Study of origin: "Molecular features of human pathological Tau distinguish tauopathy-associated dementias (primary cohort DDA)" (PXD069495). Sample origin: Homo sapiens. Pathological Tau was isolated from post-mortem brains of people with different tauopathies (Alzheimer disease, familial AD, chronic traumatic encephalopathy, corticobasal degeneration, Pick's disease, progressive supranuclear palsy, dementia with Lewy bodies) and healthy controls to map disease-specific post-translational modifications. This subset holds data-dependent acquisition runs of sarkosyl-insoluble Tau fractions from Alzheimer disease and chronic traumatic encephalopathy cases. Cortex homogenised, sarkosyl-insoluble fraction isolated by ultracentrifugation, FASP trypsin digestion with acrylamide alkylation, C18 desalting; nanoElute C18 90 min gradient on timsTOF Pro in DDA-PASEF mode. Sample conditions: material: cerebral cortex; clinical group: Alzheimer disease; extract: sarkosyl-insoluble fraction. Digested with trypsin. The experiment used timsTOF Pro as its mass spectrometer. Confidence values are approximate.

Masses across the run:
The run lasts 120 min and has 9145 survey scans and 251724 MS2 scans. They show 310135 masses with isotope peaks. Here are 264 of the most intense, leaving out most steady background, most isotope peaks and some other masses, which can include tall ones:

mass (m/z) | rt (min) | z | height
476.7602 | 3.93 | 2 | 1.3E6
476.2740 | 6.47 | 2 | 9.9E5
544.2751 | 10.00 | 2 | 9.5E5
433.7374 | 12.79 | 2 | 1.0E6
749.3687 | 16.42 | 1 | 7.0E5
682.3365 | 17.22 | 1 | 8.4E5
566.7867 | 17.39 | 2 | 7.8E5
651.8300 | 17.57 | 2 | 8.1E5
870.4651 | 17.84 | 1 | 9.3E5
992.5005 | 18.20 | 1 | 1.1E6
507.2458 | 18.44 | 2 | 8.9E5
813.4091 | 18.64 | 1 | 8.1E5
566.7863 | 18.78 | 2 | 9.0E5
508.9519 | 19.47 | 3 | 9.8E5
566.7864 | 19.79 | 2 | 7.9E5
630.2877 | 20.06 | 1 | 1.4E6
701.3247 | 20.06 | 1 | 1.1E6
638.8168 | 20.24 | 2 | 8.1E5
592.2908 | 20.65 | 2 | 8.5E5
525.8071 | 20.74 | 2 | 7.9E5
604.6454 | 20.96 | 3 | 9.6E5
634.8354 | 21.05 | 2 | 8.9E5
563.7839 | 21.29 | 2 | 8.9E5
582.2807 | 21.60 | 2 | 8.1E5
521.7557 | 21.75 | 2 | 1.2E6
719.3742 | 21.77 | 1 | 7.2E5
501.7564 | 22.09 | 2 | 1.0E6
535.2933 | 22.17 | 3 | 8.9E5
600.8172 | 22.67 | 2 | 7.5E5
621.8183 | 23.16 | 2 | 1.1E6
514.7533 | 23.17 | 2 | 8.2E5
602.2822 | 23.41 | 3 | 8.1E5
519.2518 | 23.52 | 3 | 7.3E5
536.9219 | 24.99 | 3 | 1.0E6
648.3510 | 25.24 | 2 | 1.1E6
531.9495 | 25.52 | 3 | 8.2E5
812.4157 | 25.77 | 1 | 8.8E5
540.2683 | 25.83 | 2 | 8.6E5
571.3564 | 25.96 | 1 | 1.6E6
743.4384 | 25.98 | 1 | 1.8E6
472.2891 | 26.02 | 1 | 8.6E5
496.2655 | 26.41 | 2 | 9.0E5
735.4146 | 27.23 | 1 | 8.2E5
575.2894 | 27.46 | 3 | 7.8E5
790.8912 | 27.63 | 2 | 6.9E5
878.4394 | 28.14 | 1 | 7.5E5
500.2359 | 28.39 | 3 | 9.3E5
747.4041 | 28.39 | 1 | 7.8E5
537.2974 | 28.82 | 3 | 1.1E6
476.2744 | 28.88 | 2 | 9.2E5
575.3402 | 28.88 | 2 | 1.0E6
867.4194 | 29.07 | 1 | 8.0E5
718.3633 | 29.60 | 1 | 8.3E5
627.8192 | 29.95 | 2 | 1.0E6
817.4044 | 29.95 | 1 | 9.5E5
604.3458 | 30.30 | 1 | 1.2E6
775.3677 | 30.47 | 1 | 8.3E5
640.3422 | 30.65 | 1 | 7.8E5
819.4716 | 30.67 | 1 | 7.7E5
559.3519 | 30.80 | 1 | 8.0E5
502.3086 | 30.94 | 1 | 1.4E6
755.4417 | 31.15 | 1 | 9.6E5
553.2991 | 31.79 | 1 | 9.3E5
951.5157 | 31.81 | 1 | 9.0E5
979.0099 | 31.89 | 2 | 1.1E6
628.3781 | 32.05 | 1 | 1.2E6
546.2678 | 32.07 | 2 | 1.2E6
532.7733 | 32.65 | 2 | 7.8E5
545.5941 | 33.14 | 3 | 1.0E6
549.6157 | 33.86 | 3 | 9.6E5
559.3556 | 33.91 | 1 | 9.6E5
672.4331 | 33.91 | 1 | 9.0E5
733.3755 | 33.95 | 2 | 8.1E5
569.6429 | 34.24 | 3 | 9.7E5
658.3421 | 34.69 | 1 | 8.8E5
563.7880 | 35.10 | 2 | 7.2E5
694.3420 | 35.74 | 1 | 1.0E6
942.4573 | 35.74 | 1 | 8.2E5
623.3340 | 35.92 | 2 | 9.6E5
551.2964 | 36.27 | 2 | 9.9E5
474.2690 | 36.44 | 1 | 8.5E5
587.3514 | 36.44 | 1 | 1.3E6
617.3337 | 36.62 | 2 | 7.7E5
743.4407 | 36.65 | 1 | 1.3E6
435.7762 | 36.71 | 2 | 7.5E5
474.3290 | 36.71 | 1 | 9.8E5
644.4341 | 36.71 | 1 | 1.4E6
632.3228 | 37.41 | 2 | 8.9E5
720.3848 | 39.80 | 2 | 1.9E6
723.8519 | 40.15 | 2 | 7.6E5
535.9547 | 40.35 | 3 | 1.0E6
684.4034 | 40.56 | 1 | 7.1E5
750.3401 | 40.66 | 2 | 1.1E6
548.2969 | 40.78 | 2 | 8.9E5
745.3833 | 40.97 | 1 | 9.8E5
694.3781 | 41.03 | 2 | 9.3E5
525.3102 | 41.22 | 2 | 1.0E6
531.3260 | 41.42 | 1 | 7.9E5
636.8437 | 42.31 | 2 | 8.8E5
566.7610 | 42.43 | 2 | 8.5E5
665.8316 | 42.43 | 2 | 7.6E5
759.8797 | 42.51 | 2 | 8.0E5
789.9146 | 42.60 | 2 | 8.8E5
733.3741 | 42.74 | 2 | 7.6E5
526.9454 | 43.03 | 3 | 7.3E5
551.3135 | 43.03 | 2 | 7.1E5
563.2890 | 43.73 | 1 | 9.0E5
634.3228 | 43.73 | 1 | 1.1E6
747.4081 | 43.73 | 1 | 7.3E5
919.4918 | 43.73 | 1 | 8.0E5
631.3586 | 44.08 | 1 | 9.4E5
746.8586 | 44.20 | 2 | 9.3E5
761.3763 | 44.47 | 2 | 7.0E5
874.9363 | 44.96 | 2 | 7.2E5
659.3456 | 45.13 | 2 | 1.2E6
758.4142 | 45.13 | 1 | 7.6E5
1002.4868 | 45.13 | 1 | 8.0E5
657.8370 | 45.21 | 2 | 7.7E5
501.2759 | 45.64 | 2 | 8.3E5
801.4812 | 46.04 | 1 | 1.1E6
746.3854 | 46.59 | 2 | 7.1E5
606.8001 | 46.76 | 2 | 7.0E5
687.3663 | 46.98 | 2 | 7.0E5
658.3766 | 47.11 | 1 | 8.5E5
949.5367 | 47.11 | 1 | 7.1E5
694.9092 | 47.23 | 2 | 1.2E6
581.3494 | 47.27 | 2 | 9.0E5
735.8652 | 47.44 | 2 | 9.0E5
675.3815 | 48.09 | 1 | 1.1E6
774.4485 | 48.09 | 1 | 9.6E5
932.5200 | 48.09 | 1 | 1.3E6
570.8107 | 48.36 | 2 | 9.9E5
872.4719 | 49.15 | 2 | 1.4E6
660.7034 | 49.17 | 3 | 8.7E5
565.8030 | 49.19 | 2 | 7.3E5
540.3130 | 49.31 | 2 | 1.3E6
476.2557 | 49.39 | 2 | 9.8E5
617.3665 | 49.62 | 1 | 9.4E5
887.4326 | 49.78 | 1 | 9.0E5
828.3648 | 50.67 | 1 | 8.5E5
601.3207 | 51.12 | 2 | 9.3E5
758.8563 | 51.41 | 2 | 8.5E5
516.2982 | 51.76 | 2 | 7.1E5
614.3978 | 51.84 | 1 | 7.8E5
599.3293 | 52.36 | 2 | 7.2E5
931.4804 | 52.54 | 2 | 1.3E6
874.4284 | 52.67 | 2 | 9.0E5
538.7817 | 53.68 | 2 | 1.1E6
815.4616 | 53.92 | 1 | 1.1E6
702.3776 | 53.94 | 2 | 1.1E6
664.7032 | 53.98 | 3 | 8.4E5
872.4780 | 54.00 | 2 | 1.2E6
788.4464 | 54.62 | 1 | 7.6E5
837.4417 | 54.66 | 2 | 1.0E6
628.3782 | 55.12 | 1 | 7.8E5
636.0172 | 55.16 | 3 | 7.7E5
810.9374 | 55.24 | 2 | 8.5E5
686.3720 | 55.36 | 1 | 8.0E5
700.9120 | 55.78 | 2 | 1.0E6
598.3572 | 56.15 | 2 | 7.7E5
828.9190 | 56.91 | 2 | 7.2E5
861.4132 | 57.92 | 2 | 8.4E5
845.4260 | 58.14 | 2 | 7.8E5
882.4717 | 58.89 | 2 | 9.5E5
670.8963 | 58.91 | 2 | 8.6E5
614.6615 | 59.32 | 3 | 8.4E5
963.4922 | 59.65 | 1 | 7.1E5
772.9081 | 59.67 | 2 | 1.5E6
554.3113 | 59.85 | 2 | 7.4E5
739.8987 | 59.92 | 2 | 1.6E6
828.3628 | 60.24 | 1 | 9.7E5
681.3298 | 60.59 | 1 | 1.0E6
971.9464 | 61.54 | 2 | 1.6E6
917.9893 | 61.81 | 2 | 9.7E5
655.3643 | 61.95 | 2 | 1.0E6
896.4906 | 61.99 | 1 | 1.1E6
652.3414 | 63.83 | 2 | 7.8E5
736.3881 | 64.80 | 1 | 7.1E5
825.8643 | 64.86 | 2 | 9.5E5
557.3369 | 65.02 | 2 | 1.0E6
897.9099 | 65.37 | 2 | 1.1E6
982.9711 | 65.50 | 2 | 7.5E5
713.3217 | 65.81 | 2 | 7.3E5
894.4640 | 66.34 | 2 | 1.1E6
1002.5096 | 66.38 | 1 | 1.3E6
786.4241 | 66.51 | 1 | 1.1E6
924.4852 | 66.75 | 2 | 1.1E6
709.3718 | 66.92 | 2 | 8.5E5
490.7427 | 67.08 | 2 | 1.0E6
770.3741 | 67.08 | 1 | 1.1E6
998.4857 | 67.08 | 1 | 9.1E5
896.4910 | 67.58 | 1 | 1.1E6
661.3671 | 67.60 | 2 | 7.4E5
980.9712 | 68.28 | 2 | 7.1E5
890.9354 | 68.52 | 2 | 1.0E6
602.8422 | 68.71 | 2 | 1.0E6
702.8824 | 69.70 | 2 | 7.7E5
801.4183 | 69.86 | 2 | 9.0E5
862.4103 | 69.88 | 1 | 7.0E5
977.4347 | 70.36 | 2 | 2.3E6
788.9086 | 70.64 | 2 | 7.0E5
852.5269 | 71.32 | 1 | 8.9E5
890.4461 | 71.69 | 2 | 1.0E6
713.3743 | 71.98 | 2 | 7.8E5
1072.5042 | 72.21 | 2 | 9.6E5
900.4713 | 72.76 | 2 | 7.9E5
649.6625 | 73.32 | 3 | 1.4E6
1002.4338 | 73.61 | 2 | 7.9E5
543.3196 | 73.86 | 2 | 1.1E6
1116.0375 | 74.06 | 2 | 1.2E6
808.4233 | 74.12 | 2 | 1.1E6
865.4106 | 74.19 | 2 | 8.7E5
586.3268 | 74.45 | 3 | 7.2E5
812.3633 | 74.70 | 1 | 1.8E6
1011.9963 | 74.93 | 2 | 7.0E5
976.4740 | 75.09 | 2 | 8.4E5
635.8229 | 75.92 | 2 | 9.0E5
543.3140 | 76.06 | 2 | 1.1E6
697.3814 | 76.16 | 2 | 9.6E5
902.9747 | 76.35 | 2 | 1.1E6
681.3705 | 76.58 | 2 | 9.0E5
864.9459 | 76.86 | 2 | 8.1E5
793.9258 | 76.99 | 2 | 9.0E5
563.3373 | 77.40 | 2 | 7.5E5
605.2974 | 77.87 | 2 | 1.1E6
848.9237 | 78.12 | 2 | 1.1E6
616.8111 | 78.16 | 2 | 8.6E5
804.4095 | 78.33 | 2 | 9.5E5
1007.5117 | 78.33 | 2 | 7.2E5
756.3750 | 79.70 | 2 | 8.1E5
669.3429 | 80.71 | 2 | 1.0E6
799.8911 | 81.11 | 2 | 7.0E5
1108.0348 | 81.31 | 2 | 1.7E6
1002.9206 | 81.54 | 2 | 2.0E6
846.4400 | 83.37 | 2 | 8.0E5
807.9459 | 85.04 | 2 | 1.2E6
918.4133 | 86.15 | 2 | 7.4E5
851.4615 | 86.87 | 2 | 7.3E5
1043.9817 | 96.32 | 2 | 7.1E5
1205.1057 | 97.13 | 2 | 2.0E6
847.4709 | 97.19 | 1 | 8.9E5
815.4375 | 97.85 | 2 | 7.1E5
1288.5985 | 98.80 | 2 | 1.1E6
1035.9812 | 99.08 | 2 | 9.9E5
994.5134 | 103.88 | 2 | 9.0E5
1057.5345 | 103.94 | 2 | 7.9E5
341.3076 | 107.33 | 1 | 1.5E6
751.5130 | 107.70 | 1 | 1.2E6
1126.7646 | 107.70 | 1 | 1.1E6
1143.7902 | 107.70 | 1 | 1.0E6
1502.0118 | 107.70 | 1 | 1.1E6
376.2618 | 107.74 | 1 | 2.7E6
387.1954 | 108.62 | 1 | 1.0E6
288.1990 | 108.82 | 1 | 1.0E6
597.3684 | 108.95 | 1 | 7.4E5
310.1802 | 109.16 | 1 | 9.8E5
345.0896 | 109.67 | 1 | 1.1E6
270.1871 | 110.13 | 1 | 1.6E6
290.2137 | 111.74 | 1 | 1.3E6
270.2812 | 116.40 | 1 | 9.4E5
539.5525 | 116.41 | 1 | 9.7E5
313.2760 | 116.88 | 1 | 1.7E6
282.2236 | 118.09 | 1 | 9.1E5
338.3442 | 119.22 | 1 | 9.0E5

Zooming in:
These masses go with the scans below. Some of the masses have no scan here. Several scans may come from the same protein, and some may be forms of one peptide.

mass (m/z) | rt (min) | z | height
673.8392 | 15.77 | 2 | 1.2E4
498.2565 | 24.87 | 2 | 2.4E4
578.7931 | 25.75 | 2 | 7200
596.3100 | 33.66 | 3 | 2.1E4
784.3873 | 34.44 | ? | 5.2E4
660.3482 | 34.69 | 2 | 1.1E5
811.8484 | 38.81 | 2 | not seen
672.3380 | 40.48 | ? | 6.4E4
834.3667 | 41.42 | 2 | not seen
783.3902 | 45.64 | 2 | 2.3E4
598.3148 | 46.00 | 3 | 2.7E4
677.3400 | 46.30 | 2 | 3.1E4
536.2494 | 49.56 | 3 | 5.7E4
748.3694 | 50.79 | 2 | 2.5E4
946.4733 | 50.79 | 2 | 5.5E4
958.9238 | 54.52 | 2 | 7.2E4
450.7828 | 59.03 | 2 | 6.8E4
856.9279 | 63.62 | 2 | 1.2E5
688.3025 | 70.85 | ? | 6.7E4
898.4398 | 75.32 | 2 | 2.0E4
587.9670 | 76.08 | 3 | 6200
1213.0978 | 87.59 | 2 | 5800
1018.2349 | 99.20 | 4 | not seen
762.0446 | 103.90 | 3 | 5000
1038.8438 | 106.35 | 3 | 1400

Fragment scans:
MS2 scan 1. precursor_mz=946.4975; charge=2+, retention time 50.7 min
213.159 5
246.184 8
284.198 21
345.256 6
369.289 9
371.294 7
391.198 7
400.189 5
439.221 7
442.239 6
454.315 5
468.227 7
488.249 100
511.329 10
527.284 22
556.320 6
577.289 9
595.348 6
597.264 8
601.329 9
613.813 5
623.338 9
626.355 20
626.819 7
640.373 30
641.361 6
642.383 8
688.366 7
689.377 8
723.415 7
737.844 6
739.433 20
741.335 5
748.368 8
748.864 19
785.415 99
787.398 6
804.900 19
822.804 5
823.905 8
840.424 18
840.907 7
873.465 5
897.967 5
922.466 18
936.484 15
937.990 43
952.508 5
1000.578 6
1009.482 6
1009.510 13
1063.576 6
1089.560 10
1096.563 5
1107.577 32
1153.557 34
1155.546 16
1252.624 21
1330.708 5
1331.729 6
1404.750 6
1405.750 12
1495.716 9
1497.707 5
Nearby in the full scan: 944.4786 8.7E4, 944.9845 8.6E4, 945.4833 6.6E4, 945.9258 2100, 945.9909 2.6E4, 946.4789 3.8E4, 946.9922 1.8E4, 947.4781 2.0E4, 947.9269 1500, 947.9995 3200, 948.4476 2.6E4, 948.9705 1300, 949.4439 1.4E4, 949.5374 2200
ID: VIAINEVGSSHPSLPSER
Estimated confidence: 0.99
Competing matches: -
Matched peaks: 391.198 = y3; 488.249 = y4; 601.329 = y5; 688.366 = y6; 785.415 = y7; 922.466 = y8; 1009.510 = y9; 1153.557 = y11; 577.289 = y11++; 1252.624 = y12; 626.819 = y12++; 1495.716 = y14; 748.368 = y14++; 804.900 = y15++; 840.424 = y16++; 213.159 = b2; 284.198 = b3; 511.329 = b5; 640.373 = b6; 739.433 = b7; 1107.577 = b11; 1404.750 = b14; 623.338 = b6-NH3; 952.508 = b10-H2O; 1089.560 = b11-H2O; 937.990 = parent-NH3++

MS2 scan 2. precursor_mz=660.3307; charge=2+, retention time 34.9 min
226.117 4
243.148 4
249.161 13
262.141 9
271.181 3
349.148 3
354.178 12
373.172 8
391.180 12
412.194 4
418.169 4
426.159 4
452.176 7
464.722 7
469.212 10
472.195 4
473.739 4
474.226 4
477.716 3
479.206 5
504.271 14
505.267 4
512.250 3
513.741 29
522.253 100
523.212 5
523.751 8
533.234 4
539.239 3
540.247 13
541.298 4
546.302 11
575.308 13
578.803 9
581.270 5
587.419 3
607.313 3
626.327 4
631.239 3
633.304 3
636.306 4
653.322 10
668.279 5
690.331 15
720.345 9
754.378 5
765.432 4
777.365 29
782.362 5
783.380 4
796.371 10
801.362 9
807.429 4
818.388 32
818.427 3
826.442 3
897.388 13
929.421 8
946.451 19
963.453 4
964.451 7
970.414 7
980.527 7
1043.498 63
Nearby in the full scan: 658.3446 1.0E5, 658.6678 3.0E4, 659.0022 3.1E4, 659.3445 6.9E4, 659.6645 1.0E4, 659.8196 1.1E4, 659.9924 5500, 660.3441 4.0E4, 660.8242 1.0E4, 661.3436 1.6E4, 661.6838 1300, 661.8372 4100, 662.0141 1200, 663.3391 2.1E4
ID: YIPQQDALEDK
Estimated confidence: 0.99
Competing matches: -
Matched peaks: 262.141 = y2; 391.180 = y3; 504.271 = y4; 575.308 = y5; 690.331 = y6; 818.388 = y7; 946.451 = y8; 1043.498 = y9; 522.253 = y9++; 578.803 = y10++; 373.172 = y3-H2O; 801.362 = y7-NH3; 929.421 = y8-NH3; 464.722 = y8-H2O++; 513.741 = y9-NH3++; 249.161 = a2; 226.117 = PQ internal; 354.178 = PQQ internal; 653.322 = PQQDAL internal

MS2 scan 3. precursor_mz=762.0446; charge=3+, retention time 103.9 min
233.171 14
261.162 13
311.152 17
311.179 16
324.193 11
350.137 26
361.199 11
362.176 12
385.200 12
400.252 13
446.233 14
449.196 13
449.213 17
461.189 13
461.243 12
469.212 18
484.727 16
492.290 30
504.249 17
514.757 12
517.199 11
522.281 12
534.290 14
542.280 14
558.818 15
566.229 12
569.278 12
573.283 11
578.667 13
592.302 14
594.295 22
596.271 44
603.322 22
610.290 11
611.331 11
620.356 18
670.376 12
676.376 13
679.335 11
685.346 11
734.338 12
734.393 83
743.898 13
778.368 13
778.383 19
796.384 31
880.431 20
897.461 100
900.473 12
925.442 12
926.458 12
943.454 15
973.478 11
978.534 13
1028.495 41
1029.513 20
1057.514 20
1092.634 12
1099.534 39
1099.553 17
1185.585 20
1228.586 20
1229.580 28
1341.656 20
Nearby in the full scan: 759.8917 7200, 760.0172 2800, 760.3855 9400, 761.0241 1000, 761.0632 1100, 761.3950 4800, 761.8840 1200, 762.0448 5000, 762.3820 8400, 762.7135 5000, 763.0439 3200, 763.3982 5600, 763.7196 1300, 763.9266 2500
ID: SIFSDFVFLEAMYNQGFIR
Estimated confidence: 0.99
Competing matches: -
Matched peaks: 492.290 = y4; 620.356 = y5; 734.393 = y6; 897.461 = y7; 1028.495 = y8; 514.757 = y8++; 1099.534 = y9; 1228.586 = y10; 1341.656 = y11; 925.442 = y15++; 796.384 = b7; 943.454 = b8; 1185.585 = b10; 603.322 = y5-NH3; 880.431 = y7-NH3; 778.383 = b7-H2O; 261.162 = IF internal; 350.137 = FSD internal; 1229.580 = y10 isotope

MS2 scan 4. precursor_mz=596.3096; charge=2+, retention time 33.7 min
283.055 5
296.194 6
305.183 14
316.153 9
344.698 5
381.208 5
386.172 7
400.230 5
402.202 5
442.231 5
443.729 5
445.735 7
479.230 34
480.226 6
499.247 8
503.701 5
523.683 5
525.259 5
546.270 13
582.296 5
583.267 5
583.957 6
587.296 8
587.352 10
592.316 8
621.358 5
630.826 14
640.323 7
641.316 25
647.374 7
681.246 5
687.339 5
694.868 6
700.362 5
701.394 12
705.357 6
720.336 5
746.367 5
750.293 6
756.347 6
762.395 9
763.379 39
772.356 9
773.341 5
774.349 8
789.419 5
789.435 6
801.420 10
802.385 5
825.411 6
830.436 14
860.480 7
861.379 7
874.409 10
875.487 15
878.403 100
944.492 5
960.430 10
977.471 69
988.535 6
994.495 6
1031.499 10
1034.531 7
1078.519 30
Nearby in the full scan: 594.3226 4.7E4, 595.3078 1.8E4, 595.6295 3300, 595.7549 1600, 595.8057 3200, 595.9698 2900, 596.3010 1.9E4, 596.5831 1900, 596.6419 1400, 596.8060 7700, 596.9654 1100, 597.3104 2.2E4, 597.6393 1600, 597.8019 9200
ID: ITVDGNIC(pam)TGK
Estimated confidence: 0.99
Competing matches: -
Matched peaks: 305.183 = y3; 479.230 = y4; 592.316 = y5; 763.379 = y7; 878.403 = y8; 977.471 = y9; 1078.519 = y10; 861.379 = y8-NH3; 960.430 = y9-NH3; 480.226 = y9-H2O++; 296.194 = b3-H2O; 582.296 = b6-H2O; 583.267 = b6-NH3; 587.296 = parent-H2O++; 316.153 = TVD internal

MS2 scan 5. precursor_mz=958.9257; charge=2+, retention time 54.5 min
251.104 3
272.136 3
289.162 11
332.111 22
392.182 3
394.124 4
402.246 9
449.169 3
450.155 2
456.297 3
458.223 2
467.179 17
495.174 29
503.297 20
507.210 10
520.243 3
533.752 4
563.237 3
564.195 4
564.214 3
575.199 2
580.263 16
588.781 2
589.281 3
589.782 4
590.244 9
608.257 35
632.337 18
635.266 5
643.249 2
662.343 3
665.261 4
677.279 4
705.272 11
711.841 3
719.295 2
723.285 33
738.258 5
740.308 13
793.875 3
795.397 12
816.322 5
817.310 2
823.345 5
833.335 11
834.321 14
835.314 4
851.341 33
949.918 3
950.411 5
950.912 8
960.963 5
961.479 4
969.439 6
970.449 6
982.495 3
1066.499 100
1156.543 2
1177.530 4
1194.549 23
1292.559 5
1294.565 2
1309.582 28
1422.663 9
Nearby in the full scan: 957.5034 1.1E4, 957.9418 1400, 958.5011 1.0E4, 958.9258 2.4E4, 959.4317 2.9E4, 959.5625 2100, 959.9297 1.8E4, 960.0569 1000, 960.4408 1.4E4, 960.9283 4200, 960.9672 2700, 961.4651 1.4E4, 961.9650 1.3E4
ID: TDDYLDQPC(pam)YETINR
Estimated confidence: 0.99
Competing matches: -
Matched peaks: 289.162 = y2; 402.246 = y3; 503.297 = y4; 632.337 = y5; 795.397 = y6; 969.439 = y7; 1066.499 = y8; 533.752 = y8++; 1194.549 = y9; 1309.582 = y10; 1422.663 = y11; 711.841 = y11++; 332.111 = b3; 495.174 = b4; 608.257 = b5; 723.285 = b6; 851.341 = b7; 272.136 = y2-NH3; 1177.530 = y9-NH3; 588.781 = y9-H2O++; 589.281 = y9-NH3++; 1292.559 = y10-NH3; 590.244 = b5-H2O; 705.272 = b6-H2O; 833.335 = b7-H2O; 834.321 = b7-NH3; 467.179 = a4; 580.263 = a5; 823.345 = a7; 949.918 = parent-H2O++; 950.411 = parent-NH3++; 392.182 = DYL internal; 394.124 = DDY internal; 458.223 = ETIN internal; 507.210 = DDYL internal; 520.243 = YLDQ internal; 564.214 = PC(pam)YE internal; 665.261 = PC(pam)YET internal; 589.782 = y9-NH3++ isotope; 950.912 = parent-NH3++ isotope; 970.449 = y7 isotope

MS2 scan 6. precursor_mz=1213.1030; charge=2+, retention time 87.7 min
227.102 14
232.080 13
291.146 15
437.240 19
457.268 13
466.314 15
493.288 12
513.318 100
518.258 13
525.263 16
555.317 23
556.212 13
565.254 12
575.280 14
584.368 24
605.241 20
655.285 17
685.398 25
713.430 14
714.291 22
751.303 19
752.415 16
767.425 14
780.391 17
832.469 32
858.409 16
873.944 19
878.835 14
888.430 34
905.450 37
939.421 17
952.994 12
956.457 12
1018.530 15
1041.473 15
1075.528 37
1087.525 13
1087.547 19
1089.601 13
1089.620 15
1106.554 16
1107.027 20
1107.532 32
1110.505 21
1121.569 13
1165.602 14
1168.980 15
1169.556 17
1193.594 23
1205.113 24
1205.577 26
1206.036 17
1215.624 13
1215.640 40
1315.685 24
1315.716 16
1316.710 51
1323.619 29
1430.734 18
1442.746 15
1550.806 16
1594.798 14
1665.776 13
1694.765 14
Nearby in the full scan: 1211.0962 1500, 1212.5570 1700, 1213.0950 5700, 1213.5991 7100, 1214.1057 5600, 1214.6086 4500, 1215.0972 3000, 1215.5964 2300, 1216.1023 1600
ID: VLLNDGGYYDPETGVFTAPLAGR
Estimated confidence: 0.90
Competing matches: -
Matched peaks: 513.318 = y5; 685.398 = y7; 832.469 = y8; 1089.601 = y11; 1315.685 = y13; 1430.734 = y14; 1107.027 = y21++; 555.317 = b5; 1110.505 = b10; 1041.473 = y20-H2O++; 1107.532 = y21++ isotope

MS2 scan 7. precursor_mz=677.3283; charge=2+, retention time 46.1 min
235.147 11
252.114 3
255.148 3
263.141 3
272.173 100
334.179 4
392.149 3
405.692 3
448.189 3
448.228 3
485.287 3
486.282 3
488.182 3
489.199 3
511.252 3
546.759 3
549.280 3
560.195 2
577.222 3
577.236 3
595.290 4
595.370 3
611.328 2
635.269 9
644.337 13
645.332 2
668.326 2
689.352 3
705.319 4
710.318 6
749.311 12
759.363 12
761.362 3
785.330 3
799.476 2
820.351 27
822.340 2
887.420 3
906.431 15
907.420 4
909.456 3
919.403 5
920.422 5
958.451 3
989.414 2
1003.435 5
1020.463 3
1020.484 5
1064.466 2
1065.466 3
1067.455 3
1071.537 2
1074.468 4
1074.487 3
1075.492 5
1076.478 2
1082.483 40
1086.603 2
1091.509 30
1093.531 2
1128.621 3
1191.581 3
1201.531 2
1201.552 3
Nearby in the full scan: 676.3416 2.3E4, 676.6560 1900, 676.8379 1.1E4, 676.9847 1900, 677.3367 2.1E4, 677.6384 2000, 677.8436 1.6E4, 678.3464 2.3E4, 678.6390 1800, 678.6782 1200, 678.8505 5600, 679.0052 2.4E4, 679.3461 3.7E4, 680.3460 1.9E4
ID: YVANFDEKDPR
Estimated confidence: 0.99
Competing matches: -
Matched peaks: 272.173 = y2; 644.337 = y5; 759.363 = y6; 906.431 = y7; 1020.484 = y8; 1091.509 = y9; 263.141 = b2; 334.179 = b3; 595.290 = b5; 710.318 = b6; 1082.483 = b9; 255.148 = y2-NH3; 1003.435 = y8-NH3; 1074.487 = y9-NH3; 822.340 = b7-NH3; 1064.466 = b9-H2O; 1065.466 = b9-NH3; 235.147 = a2; 668.326 = parent-H2O++; 392.149 = FDE internal

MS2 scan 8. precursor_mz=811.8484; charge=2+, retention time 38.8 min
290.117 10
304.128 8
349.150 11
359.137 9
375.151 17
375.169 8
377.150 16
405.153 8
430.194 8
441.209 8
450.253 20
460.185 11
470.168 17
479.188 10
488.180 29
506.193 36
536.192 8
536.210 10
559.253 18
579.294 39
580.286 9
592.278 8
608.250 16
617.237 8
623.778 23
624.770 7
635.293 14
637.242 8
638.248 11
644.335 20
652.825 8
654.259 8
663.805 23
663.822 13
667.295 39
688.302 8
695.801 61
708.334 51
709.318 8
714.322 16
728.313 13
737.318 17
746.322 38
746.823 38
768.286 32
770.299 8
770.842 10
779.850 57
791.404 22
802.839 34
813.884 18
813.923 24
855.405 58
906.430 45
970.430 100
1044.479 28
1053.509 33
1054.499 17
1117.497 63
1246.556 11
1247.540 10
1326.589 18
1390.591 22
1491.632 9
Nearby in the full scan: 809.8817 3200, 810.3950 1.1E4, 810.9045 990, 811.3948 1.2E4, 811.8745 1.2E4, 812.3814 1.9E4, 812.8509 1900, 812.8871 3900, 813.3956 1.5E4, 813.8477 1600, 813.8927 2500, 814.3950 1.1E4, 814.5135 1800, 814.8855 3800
ID: MTGSEFDFEEM(ox)KR
Estimated confidence: 0.99
Competing matches: -
Matched peaks: 450.253 = y3; 579.294 = y4; 708.334 = y5; 855.405 = y6; 970.430 = y7; 1117.497 = y8; 559.253 = y8++; 1246.556 = y9; 623.778 = y9++; 667.295 = y10++; 1390.591 = y11; 695.801 = y11++; 1491.632 = y12; 746.322 = y12++; 290.117 = b3; 377.150 = b4; 506.193 = b5; 768.286 = b7; 644.335 = y5-CH4SO; 791.404 = y6-CH4SO; 906.430 = y7-CH4SO; 635.293 = y10-CH4SO++; 1326.589 = y11-CH4SO; 663.805 = y11-CH4SO++; 714.322 = y12-CH4SO++; 737.318 = y12-H2O++; 359.137 = b4-H2O; 488.180 = b5-H2O; 779.850 = parent-CH4SO++; 802.839 = parent-H2O++; 375.151 = TGSE internal; 746.823 = y12++ isotope

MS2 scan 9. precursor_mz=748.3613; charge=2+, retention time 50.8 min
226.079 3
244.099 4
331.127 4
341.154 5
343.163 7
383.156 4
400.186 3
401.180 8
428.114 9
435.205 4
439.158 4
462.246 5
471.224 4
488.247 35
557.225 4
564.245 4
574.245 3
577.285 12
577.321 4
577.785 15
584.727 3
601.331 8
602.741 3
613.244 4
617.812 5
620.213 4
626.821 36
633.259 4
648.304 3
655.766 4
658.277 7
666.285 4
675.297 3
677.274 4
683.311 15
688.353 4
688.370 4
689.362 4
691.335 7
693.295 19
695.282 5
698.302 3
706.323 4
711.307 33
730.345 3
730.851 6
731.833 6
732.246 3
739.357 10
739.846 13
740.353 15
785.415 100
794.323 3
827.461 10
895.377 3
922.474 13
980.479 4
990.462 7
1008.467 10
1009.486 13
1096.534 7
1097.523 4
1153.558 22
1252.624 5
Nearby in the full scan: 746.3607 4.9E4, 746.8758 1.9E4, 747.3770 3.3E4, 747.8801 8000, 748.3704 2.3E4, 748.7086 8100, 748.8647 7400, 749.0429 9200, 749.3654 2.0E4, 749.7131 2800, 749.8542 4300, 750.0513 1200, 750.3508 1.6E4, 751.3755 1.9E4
Compared with scan 1, this peptide measures about 396.27 Da lighter. The two peak together, so the shorter may have broken off the longer in the ion source. Shared peaks include scan 1's y5, y6, y7, y8, y11, y11++, y12 and y12++. Shifted by that mass: that scan's b7 to 343.163 (b3 here), b11 to 711.307 (b7 here), b14 to 1008.467 (b10 here).
ID: NEVGSSHPSLPSER
Estimated confidence: 0.99
Competing matches: -
Matched peaks: 488.247 = y4; 601.331 = y5; 688.370 = y6; 785.415 = y7; 922.474 = y8; 1096.534 = y10; 1153.558 = y11; 577.285 = y11++; 1252.624 = y12; 626.821 = y12++; 691.335 = y13++; 343.163 = b3; 400.186 = b4; 574.245 = b6; 711.307 = b7; 895.377 = b9; 1008.467 = b10; 471.224 = y4-NH3; 617.812 = y12-H2O++; 226.079 = b2-H2O; 383.156 = b4-NH3; 557.225 = b6-NH3; 693.295 = b7-H2O; 990.462 = b10-H2O; 683.311 = a7; 980.479 = a10; 739.357 = parent-H2O++; 739.846 = parent-NH3++; 577.785 = y11++ isotope; 740.353 = parent-NH3++ isotope

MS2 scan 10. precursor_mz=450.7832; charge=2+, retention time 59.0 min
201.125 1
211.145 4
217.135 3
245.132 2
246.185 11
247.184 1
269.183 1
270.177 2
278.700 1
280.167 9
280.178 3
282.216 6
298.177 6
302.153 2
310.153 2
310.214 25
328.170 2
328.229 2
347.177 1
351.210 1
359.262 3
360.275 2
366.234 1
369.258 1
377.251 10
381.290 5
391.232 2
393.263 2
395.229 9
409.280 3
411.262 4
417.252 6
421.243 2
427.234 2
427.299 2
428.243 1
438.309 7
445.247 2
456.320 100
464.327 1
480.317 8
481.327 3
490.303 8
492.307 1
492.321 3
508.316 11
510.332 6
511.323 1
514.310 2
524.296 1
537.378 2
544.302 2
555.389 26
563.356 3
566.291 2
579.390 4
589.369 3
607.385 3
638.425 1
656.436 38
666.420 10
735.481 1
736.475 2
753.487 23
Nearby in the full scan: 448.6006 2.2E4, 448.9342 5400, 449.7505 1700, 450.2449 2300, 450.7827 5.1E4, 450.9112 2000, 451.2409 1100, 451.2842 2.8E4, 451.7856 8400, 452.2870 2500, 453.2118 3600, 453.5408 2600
ID: no confident match

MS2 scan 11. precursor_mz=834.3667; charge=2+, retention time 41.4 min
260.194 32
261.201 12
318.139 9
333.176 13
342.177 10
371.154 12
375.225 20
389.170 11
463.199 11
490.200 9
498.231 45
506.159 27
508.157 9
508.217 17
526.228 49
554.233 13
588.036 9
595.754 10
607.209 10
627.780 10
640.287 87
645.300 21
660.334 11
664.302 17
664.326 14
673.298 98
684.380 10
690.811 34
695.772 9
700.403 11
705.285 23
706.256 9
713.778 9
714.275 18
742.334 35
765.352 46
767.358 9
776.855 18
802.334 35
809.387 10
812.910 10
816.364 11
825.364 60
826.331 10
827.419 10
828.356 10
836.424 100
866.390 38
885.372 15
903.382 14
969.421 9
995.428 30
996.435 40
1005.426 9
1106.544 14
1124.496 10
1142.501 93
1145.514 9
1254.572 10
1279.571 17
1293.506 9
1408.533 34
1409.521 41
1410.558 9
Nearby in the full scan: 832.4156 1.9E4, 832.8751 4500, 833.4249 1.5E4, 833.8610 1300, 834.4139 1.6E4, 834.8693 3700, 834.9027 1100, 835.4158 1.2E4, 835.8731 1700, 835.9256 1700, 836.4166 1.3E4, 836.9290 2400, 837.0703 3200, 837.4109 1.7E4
ID: DATTHFETTC(pam)DDIK
Estimated confidence: 0.99
Competing matches: -
Matched peaks: 260.194 = y2; 375.225 = y3; 664.302 = y5; 765.352 = y6; 866.390 = y7; 995.428 = y8; 1142.501 = y9; 1279.571 = y10; 640.287 = y10++; 690.811 = y11++; 776.855 = y13++; 389.170 = b4; 526.228 = b5; 673.298 = b6; 802.334 = b7; 903.382 = b8; 1293.506 = b11; 1408.533 = b12; 1124.496 = y9-H2O; 371.154 = b4-H2O; 508.217 = b5-H2O; 885.372 = b8-H2O; 695.772 = b12-H2O++; 498.231 = a5; 645.300 = a6; 825.364 = parent-H2O++; 506.159 = TC(pam)DD internal

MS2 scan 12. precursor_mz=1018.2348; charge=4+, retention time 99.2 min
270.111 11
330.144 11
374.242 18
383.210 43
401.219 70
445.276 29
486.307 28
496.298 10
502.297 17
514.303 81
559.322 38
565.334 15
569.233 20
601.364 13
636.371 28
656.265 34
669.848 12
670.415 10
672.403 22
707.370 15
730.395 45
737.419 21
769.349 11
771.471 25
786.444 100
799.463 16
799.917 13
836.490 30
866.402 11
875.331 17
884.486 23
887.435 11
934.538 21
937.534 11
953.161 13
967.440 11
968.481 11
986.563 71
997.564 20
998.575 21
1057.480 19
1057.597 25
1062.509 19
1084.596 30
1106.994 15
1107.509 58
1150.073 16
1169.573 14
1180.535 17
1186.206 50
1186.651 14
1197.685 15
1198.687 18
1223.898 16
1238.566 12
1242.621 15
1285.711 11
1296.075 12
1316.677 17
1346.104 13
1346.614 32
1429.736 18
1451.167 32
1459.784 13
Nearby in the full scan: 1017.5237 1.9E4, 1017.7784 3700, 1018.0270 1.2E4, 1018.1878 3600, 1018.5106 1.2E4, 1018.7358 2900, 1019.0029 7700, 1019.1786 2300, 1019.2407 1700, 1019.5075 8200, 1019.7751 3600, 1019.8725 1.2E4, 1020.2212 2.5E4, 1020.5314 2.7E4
ID: LTWIPGDANNSPITDYVVQFEEDQFQPGVWHDHSK
Estimated confidence: 0.60
Competing matches: -
Matched peaks: 1062.509 = y9; 1057.480 = y17++; 1106.994 = y18++; 1346.104 = y22++; 1451.167 = y24++; 1186.206 = y31+++; 1223.898 = y32+++; 401.219 = b3; 514.303 = b4; 968.481 = b9; 1169.573 = b11; 383.210 = b3-H2O; 496.298 = b4-H2O; 486.307 = a4; 569.233 = PGDANN internal; 1346.614 = y22++ isotope

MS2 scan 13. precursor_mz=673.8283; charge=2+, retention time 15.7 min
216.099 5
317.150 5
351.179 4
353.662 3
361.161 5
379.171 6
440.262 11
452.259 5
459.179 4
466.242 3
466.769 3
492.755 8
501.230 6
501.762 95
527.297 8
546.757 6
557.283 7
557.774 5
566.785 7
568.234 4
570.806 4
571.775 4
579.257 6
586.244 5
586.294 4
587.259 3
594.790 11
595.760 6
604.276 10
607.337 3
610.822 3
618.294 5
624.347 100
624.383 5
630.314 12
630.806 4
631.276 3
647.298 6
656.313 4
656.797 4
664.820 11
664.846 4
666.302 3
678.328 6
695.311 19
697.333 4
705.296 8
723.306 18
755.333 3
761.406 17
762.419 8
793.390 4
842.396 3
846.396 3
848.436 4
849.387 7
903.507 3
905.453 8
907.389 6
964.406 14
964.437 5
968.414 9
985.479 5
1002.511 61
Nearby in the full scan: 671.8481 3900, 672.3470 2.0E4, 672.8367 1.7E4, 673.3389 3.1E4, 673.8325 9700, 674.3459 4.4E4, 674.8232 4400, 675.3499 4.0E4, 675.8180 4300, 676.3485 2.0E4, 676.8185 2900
ID: SAGEPGSHPSPAPR
Estimated confidence: 0.99
Competing matches: -
Matched peaks: 440.262 = y4; 527.297 = y5; 624.347 = y6; 761.406 = y7; 848.436 = y8; 905.453 = y9; 1002.511 = y10; 501.762 = y10++; 594.790 = y12++; 630.314 = y13++; 216.099 = b3; 586.244 = b7; 723.306 = b8; 907.389 = b10; 985.479 = y10-NH3; 492.755 = y10-H2O++; 557.774 = y11-NH3++; 568.234 = b7-H2O; 705.296 = b8-H2O; 695.311 = a8; 664.820 = parent-H2O++; 379.171 = PGSH internal

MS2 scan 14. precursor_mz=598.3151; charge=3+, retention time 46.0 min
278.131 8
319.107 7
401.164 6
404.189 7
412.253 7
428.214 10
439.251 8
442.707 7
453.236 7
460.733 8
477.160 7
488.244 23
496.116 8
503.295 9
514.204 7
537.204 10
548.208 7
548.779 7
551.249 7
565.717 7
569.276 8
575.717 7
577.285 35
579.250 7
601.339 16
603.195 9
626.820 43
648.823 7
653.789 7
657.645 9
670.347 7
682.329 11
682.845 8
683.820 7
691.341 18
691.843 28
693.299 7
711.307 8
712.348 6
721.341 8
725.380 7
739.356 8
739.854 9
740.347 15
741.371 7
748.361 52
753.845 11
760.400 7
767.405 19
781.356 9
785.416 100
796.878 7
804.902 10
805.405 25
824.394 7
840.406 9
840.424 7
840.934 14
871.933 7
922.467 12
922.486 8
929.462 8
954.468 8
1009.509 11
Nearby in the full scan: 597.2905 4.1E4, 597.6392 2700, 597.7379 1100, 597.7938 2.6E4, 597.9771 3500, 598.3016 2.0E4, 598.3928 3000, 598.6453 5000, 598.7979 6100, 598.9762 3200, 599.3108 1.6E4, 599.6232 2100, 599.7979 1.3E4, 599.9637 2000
Against scan 1, the neutral mass is about 99.06 Da lighter. Recurring here: that scan's y7, y8, y9, y11++, y12++, y14++, y15++ and y16++.
ID: IAINEVGSSHPSLPSER
Estimated confidence: 0.99
Competing matches: -
Matched peaks: 488.244 = y4; 601.339 = y5; 785.416 = y7; 922.467 = y8; 1009.509 = y9; 548.779 = y10++; 577.285 = y11++; 626.820 = y12++; 691.341 = y13++; 748.361 = y14++; 804.902 = y15++; 840.424 = y16++; 412.253 = b4; 670.347 = y6-H2O; 682.329 = y13-H2O++; 739.356 = y14-H2O++; 739.854 = y14-NH3++; 767.405 = b8-NH3; 428.214 = AINE internal; 691.843 = y13++ isotope

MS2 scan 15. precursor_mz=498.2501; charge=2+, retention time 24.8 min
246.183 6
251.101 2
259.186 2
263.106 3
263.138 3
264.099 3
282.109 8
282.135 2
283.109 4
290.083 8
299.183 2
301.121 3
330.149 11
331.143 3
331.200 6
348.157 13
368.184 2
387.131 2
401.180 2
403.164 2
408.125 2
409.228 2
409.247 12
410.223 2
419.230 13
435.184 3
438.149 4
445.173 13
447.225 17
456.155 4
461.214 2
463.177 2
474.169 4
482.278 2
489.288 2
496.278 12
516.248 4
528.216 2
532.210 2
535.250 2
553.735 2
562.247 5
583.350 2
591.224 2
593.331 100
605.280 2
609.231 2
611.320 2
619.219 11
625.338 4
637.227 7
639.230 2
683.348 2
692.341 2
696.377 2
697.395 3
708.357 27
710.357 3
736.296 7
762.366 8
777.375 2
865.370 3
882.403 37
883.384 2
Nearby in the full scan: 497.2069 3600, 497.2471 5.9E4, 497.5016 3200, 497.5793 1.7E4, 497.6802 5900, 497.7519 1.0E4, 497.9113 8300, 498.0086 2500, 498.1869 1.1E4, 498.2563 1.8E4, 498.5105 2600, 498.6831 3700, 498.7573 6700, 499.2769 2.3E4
ID: IC(pam)DPSYVK
Estimated confidence: 0.99
Competing matches: -
Matched peaks: 246.183 = y2; 409.247 = y3; 496.278 = y4; 593.331 = y5; 708.357 = y6; 882.403 = y7; 403.164 = b3; 865.370 = y7-NH3; 263.138 = YV internal; 290.083 = C(pam)D internal; 348.157 = PSY internal; 447.225 = PSYV internal; 474.169 = C(pam)DPS internal

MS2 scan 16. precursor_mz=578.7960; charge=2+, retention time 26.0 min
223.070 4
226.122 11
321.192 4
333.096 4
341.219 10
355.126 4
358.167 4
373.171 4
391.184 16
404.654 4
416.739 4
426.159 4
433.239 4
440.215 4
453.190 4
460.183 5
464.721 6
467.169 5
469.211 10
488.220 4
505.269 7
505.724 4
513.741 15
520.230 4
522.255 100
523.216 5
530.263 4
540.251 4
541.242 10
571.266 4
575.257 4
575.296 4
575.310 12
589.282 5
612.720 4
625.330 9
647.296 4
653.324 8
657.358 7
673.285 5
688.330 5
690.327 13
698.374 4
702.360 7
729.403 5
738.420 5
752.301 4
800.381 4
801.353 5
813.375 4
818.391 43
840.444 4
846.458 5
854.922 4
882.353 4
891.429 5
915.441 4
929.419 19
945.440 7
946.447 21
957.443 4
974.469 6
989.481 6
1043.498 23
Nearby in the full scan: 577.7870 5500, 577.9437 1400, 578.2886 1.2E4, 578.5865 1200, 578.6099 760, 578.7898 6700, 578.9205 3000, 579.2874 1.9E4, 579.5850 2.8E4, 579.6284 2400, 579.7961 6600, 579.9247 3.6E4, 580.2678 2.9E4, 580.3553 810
Relative to scan 2, this peptide measures about 163.07 Da lighter. Recurring here: that scan's y3, y5, y6, y7, y8, y9 and y9++.
ID: IPQQDALEDK
Estimated confidence: 0.99
Competing matches: -
Matched peaks: 391.184 = y3; 575.310 = y5; 690.327 = y6; 818.391 = y7; 946.447 = y8; 1043.498 = y9; 522.255 = y9++; 653.324 = b6; 373.171 = y3-H2O; 800.381 = y7-H2O; 801.353 = y7-NH3; 929.419 = y8-NH3; 464.721 = y8-H2O++; 513.741 = y9-NH3++; 321.192 = b3-H2O; 625.330 = a6

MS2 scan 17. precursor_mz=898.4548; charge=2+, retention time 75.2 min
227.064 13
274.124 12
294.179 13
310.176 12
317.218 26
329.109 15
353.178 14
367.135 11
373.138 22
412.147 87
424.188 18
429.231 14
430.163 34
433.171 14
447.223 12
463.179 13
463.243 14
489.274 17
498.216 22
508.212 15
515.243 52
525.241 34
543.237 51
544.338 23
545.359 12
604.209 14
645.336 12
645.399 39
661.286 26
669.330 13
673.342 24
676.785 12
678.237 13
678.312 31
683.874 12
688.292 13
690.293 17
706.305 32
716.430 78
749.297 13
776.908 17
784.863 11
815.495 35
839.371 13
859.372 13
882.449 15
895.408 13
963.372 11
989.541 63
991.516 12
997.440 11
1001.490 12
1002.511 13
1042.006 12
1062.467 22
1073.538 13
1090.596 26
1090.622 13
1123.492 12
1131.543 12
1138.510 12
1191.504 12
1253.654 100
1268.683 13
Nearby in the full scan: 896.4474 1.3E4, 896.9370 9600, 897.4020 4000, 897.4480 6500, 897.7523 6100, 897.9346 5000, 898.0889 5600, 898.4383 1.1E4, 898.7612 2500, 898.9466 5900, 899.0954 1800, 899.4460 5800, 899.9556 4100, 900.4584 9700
ID: EDQGIYTC(pam)VATNILGK
Estimated confidence: 0.99
Competing matches: -
Matched peaks: 317.218 = y3; 544.338 = y5; 645.399 = y6; 716.430 = y7; 815.495 = y8; 989.541 = y9; 1090.596 = y10; 1253.654 = y11; 683.874 = y12++; 373.138 = b3; 430.163 = b4; 543.237 = b5; 706.305 = b6; 227.064 = b2-H2O; 412.147 = b4-H2O; 688.292 = b6-H2O; 963.372 = b8-H2O; 1062.467 = b9-H2O; 515.243 = a5; 678.312 = a6; 274.124 = C(pam)V internal

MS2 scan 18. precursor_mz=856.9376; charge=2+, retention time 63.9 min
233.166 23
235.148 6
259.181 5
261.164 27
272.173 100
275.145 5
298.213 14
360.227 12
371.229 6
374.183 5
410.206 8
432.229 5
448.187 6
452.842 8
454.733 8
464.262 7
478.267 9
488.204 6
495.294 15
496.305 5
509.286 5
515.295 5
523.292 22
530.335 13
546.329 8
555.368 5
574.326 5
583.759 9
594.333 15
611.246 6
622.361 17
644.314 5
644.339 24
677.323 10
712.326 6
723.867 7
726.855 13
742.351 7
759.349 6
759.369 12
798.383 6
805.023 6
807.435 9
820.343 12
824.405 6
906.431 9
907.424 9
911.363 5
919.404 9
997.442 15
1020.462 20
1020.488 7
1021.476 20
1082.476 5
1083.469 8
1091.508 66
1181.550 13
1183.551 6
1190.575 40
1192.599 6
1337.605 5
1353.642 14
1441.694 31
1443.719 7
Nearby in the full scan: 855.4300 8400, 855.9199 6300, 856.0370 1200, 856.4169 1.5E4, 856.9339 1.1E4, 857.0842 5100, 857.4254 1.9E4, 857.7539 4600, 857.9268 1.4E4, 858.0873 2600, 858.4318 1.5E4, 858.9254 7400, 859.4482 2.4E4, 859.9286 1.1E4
Relative to scan 7, the neutral mass is about 359.22 Da heavier. Recurring here: scan 7's y2, y5, y6, y7, y8 and y9. Shifted by that mass: scan 7's b2 to 622.361 (b5 here), b9 to 1441.694 (b12 here).
ID: FLVYVANFDEKDPR
Estimated confidence: 0.99
Competing matches: -
Matched peaks: 272.173 = y2; 515.295 = y4; 644.339 = y5; 759.369 = y6; 906.431 = y7; 1020.462 = y8; 1091.508 = y9; 1190.575 = y10; 1353.642 = y11; 677.323 = y11++; 726.855 = y12++; 261.164 = b2; 360.227 = b3; 523.292 = b4; 622.361 = b5; 807.435 = b7; 1441.694 = b12; 1181.550 = b10-NH3; 233.166 = a2; 495.294 = a4

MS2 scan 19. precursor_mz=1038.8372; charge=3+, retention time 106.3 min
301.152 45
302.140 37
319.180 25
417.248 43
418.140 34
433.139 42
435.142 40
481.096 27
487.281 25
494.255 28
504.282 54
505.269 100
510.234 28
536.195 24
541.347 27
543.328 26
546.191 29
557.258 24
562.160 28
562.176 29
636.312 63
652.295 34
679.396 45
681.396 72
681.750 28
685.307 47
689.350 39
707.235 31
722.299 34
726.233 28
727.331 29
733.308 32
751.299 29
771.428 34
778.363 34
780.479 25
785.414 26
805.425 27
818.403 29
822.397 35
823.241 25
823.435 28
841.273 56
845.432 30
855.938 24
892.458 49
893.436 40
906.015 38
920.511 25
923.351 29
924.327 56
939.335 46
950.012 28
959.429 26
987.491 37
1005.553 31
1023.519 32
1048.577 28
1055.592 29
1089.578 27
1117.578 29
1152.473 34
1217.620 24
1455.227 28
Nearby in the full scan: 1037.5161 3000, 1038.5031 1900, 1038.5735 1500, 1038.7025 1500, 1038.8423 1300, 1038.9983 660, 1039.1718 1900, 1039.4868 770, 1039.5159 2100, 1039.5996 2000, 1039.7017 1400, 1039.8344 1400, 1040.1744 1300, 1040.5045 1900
ID: (ac)-M(ox)NEEYDVIVLGTGLTEC(pam)ILSGIMSVNGK
Estimated confidence: 0.90
Competing matches: -
Matched peaks: 417.248 = y4; 504.282 = y5; 805.425 = y8; 892.458 = y9; 1005.553 = y10; 433.139 = b3; 562.176 = b4; 939.335 = b7; 301.152 = y3-NH3; 1023.519 = y20-NH3++; 707.235 = b5-H2O; 823.241 = b6-NH3

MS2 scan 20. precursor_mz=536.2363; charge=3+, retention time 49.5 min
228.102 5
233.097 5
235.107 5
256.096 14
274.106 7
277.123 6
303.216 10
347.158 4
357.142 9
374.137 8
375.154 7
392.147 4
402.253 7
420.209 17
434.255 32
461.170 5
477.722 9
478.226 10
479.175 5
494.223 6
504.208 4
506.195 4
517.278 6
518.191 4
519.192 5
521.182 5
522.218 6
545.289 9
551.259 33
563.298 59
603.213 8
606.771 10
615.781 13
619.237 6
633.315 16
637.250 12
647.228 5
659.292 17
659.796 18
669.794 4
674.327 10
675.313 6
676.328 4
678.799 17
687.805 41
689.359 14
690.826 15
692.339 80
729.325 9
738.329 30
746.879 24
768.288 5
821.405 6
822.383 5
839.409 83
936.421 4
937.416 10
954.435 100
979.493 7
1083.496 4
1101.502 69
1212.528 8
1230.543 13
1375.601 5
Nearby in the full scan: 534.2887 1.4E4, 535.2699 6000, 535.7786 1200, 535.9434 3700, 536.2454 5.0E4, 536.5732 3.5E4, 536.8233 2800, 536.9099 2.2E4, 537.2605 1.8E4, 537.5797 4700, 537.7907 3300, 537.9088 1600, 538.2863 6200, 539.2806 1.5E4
Compared with scan 8, the neutral mass is about 16.00 Da lighter. Shared peaks include that scan's b5 and b7. Moved by the same mass: scan 8's y3 to 434.255, y4 to 563.298, y5 to 692.339, y6 to 839.409, y7 to 954.435.
ID: MTGSEFDFEEMKR
Estimated confidence: 0.99
Competing matches: -
Matched peaks: 303.216 = y2; 434.255 = y3; 563.298 = y4; 692.339 = y5; 839.409 = y6; 420.209 = y6++; 954.435 = y7; 477.722 = y7++; 1101.502 = y8; 551.259 = y8++; 1230.543 = y9; 615.781 = y9++; 659.292 = y10++; 687.805 = y11++; 738.329 = y12++; 233.097 = b2; 506.195 = b5; 768.288 = b7; 545.289 = y4-H2O; 674.327 = y5-H2O; 675.313 = y5-NH3; 821.405 = y6-H2O; 822.383 = y6-NH3; 936.421 = y7-H2O; 937.416 = y7-NH3; 1083.496 = y8-H2O; 1212.528 = y9-H2O; 606.771 = y9-H2O++; 678.799 = y11-H2O++; 729.325 = y12-H2O++; 274.106 = GSE internal; 374.137 = EFD-H2O internal; 375.154 = TGSE internal; 392.147 = EFD internal; 479.175 = SEFD internal; 478.226 = y7++ isotope; 659.796 = y10++ isotope

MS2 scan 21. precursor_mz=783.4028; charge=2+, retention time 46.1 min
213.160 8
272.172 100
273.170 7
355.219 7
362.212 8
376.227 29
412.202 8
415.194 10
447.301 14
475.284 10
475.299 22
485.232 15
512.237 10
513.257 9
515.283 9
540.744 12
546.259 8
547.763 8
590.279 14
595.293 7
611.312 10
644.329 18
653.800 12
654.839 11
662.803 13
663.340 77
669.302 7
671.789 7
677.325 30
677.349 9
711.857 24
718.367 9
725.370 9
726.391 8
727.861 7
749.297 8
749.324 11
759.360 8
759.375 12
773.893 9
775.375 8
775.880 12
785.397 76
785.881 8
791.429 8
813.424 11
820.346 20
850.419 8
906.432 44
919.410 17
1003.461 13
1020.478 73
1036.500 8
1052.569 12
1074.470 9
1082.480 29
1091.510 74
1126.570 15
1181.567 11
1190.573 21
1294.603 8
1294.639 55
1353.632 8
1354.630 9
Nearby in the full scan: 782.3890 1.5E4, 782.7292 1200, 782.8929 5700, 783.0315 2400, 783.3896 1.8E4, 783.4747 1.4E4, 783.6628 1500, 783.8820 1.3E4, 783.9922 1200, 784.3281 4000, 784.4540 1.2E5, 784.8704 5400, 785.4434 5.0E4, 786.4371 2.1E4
Against scan 18, the neutral mass is about 147.07 Da lighter. Recurring here: that scan's y5, y6, y7, y8, y9, y10, y11 and y11++. Moved by the same mass: that scan's b3 to 213.160 (b2 here), b4 to 376.227 (b3 here), b5 to 475.299 (b4 here), b12 to 1294.639 (b11 here).
ID: LVYVANFDEKDPR
Estimated confidence: 0.99
Competing matches: -
Matched peaks: 272.172 = y2; 644.329 = y5; 759.360 = y6; 906.432 = y7; 1020.478 = y8; 1091.510 = y9; 546.259 = y9++; 1190.573 = y10; 1353.632 = y11; 677.325 = y11++; 213.160 = b2; 376.227 = b3; 475.299 = b4; 1294.639 = b11; 1003.461 = y8-NH3; 1074.470 = y9-NH3; 1354.630 = y11 isotope

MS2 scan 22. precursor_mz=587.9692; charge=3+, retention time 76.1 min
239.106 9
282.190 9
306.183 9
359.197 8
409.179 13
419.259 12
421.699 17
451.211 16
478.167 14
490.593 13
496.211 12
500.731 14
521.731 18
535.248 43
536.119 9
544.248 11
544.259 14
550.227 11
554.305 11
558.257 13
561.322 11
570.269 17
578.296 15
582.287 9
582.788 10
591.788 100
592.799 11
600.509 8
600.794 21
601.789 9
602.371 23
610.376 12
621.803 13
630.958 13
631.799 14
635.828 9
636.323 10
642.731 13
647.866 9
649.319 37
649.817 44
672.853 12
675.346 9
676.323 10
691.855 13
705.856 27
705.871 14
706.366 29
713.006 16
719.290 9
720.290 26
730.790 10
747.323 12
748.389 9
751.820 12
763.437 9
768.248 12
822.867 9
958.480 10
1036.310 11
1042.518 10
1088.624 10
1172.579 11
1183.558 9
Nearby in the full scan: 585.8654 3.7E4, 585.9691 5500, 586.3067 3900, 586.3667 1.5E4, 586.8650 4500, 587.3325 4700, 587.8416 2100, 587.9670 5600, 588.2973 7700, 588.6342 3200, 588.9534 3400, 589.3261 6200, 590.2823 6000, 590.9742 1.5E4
ID: SHQDNHPLASLPLLGY
Estimated confidence: 0.99
Competing matches: -
Matched peaks: 239.106 = y2; 647.866 = y12++; 719.290 = b6; 500.731 = b9++; 544.248 = b10++; 600.794 = b11++; 649.319 = b12++; 705.856 = b13++; 535.248 = b10-H2O++; 1183.558 = b11-NH3; 591.788 = b11-H2O++; 582.287 = parent-NH3+++; 649.817 = b12++ isotope

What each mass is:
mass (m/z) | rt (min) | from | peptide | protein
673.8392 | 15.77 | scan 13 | SAGEPGSHPSPAPR | FARP1
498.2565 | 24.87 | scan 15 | IC(pam)DPSYVK | GDI2
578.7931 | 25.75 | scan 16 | IPQQDALEDK | FARP1
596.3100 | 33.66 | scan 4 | ITVDGNIC(pam)TGK | NDUFA10
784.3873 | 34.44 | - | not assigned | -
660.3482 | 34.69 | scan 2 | YIPQQDALEDK | FARP1
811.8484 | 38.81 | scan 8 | MTGSEFDFEEM(ox)KR | GDI2
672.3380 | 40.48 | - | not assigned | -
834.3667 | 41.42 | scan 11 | DATTHFETTC(pam)DDIK | GDI2
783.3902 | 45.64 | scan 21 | LVYVANFDEKDPR | GDI2
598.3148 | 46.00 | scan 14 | IAINEVGSSHPSLPSER | NFASC
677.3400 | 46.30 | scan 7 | YVANFDEKDPR | GDI2
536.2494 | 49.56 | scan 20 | MTGSEFDFEEMKR | GDI2
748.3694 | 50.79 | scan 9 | NEVGSSHPSLPSER | NFASC
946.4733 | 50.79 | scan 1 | VIAINEVGSSHPSLPSER | NFASC
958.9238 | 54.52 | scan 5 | TDDYLDQPC(pam)YETINR | GDI2
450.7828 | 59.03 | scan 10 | not assigned | -
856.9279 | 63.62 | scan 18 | FLVYVANFDEKDPR | GDI2
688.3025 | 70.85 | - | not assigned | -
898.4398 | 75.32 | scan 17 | EDQGIYTC(pam)VATNILGK | NFASC
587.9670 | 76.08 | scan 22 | SHQDNHPLASLPLLGY | FARP1
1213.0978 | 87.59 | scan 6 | VLLNDGGYYDPETGVFTAPLAGR | EMILIN1
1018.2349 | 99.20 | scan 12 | LTWIPGDANNSPITDYVVQFEEDQFQPGVWHDHSK (uncertain) | NFASC, if the peptide is right
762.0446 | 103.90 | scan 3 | SIFSDFVFLEAMYNQGFIR | NDUFA10
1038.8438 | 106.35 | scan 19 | (ac)-M(ox)NEEYDVIVLGTGLTEC(pam)ILSGIMSVNGK | GDI2

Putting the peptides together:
- Scans 1, 9, 14 and 17: 4 peptides of Neurofascin (NFASC, O94856). These scans cover residues 494-509 and 702-719 of its 1347 residues. Scan 12 may belong here too.
- Scans 2, 13, 16 and 22: 4 peptides of FERM, ARHGEF and pleckstrin domain-containing protein 1 (FARP1, Q9Y4F1). These scans cover residues 185-195, 418-431 and 966-981 of its 1045 residues.
- Scans 3 and 4: 2 peptides of NADH dehydrogenase [ubiquinone] 1 alpha subcomplex subunit 10, mitochondrial (NDUFA10, O95299). These scans cover residues 60-70 and 162-180 of its 355 residues.
- Scans 5, 7, 8, 11, 15, 18, 19, 20 and 21: 8 peptides of Rab GDP dissociation inhibitor beta (GDI2, P50395). These scans cover residues 1-28, 143-156, 194-208, 281-288, 405-418 and 424-436 of its 445 residues.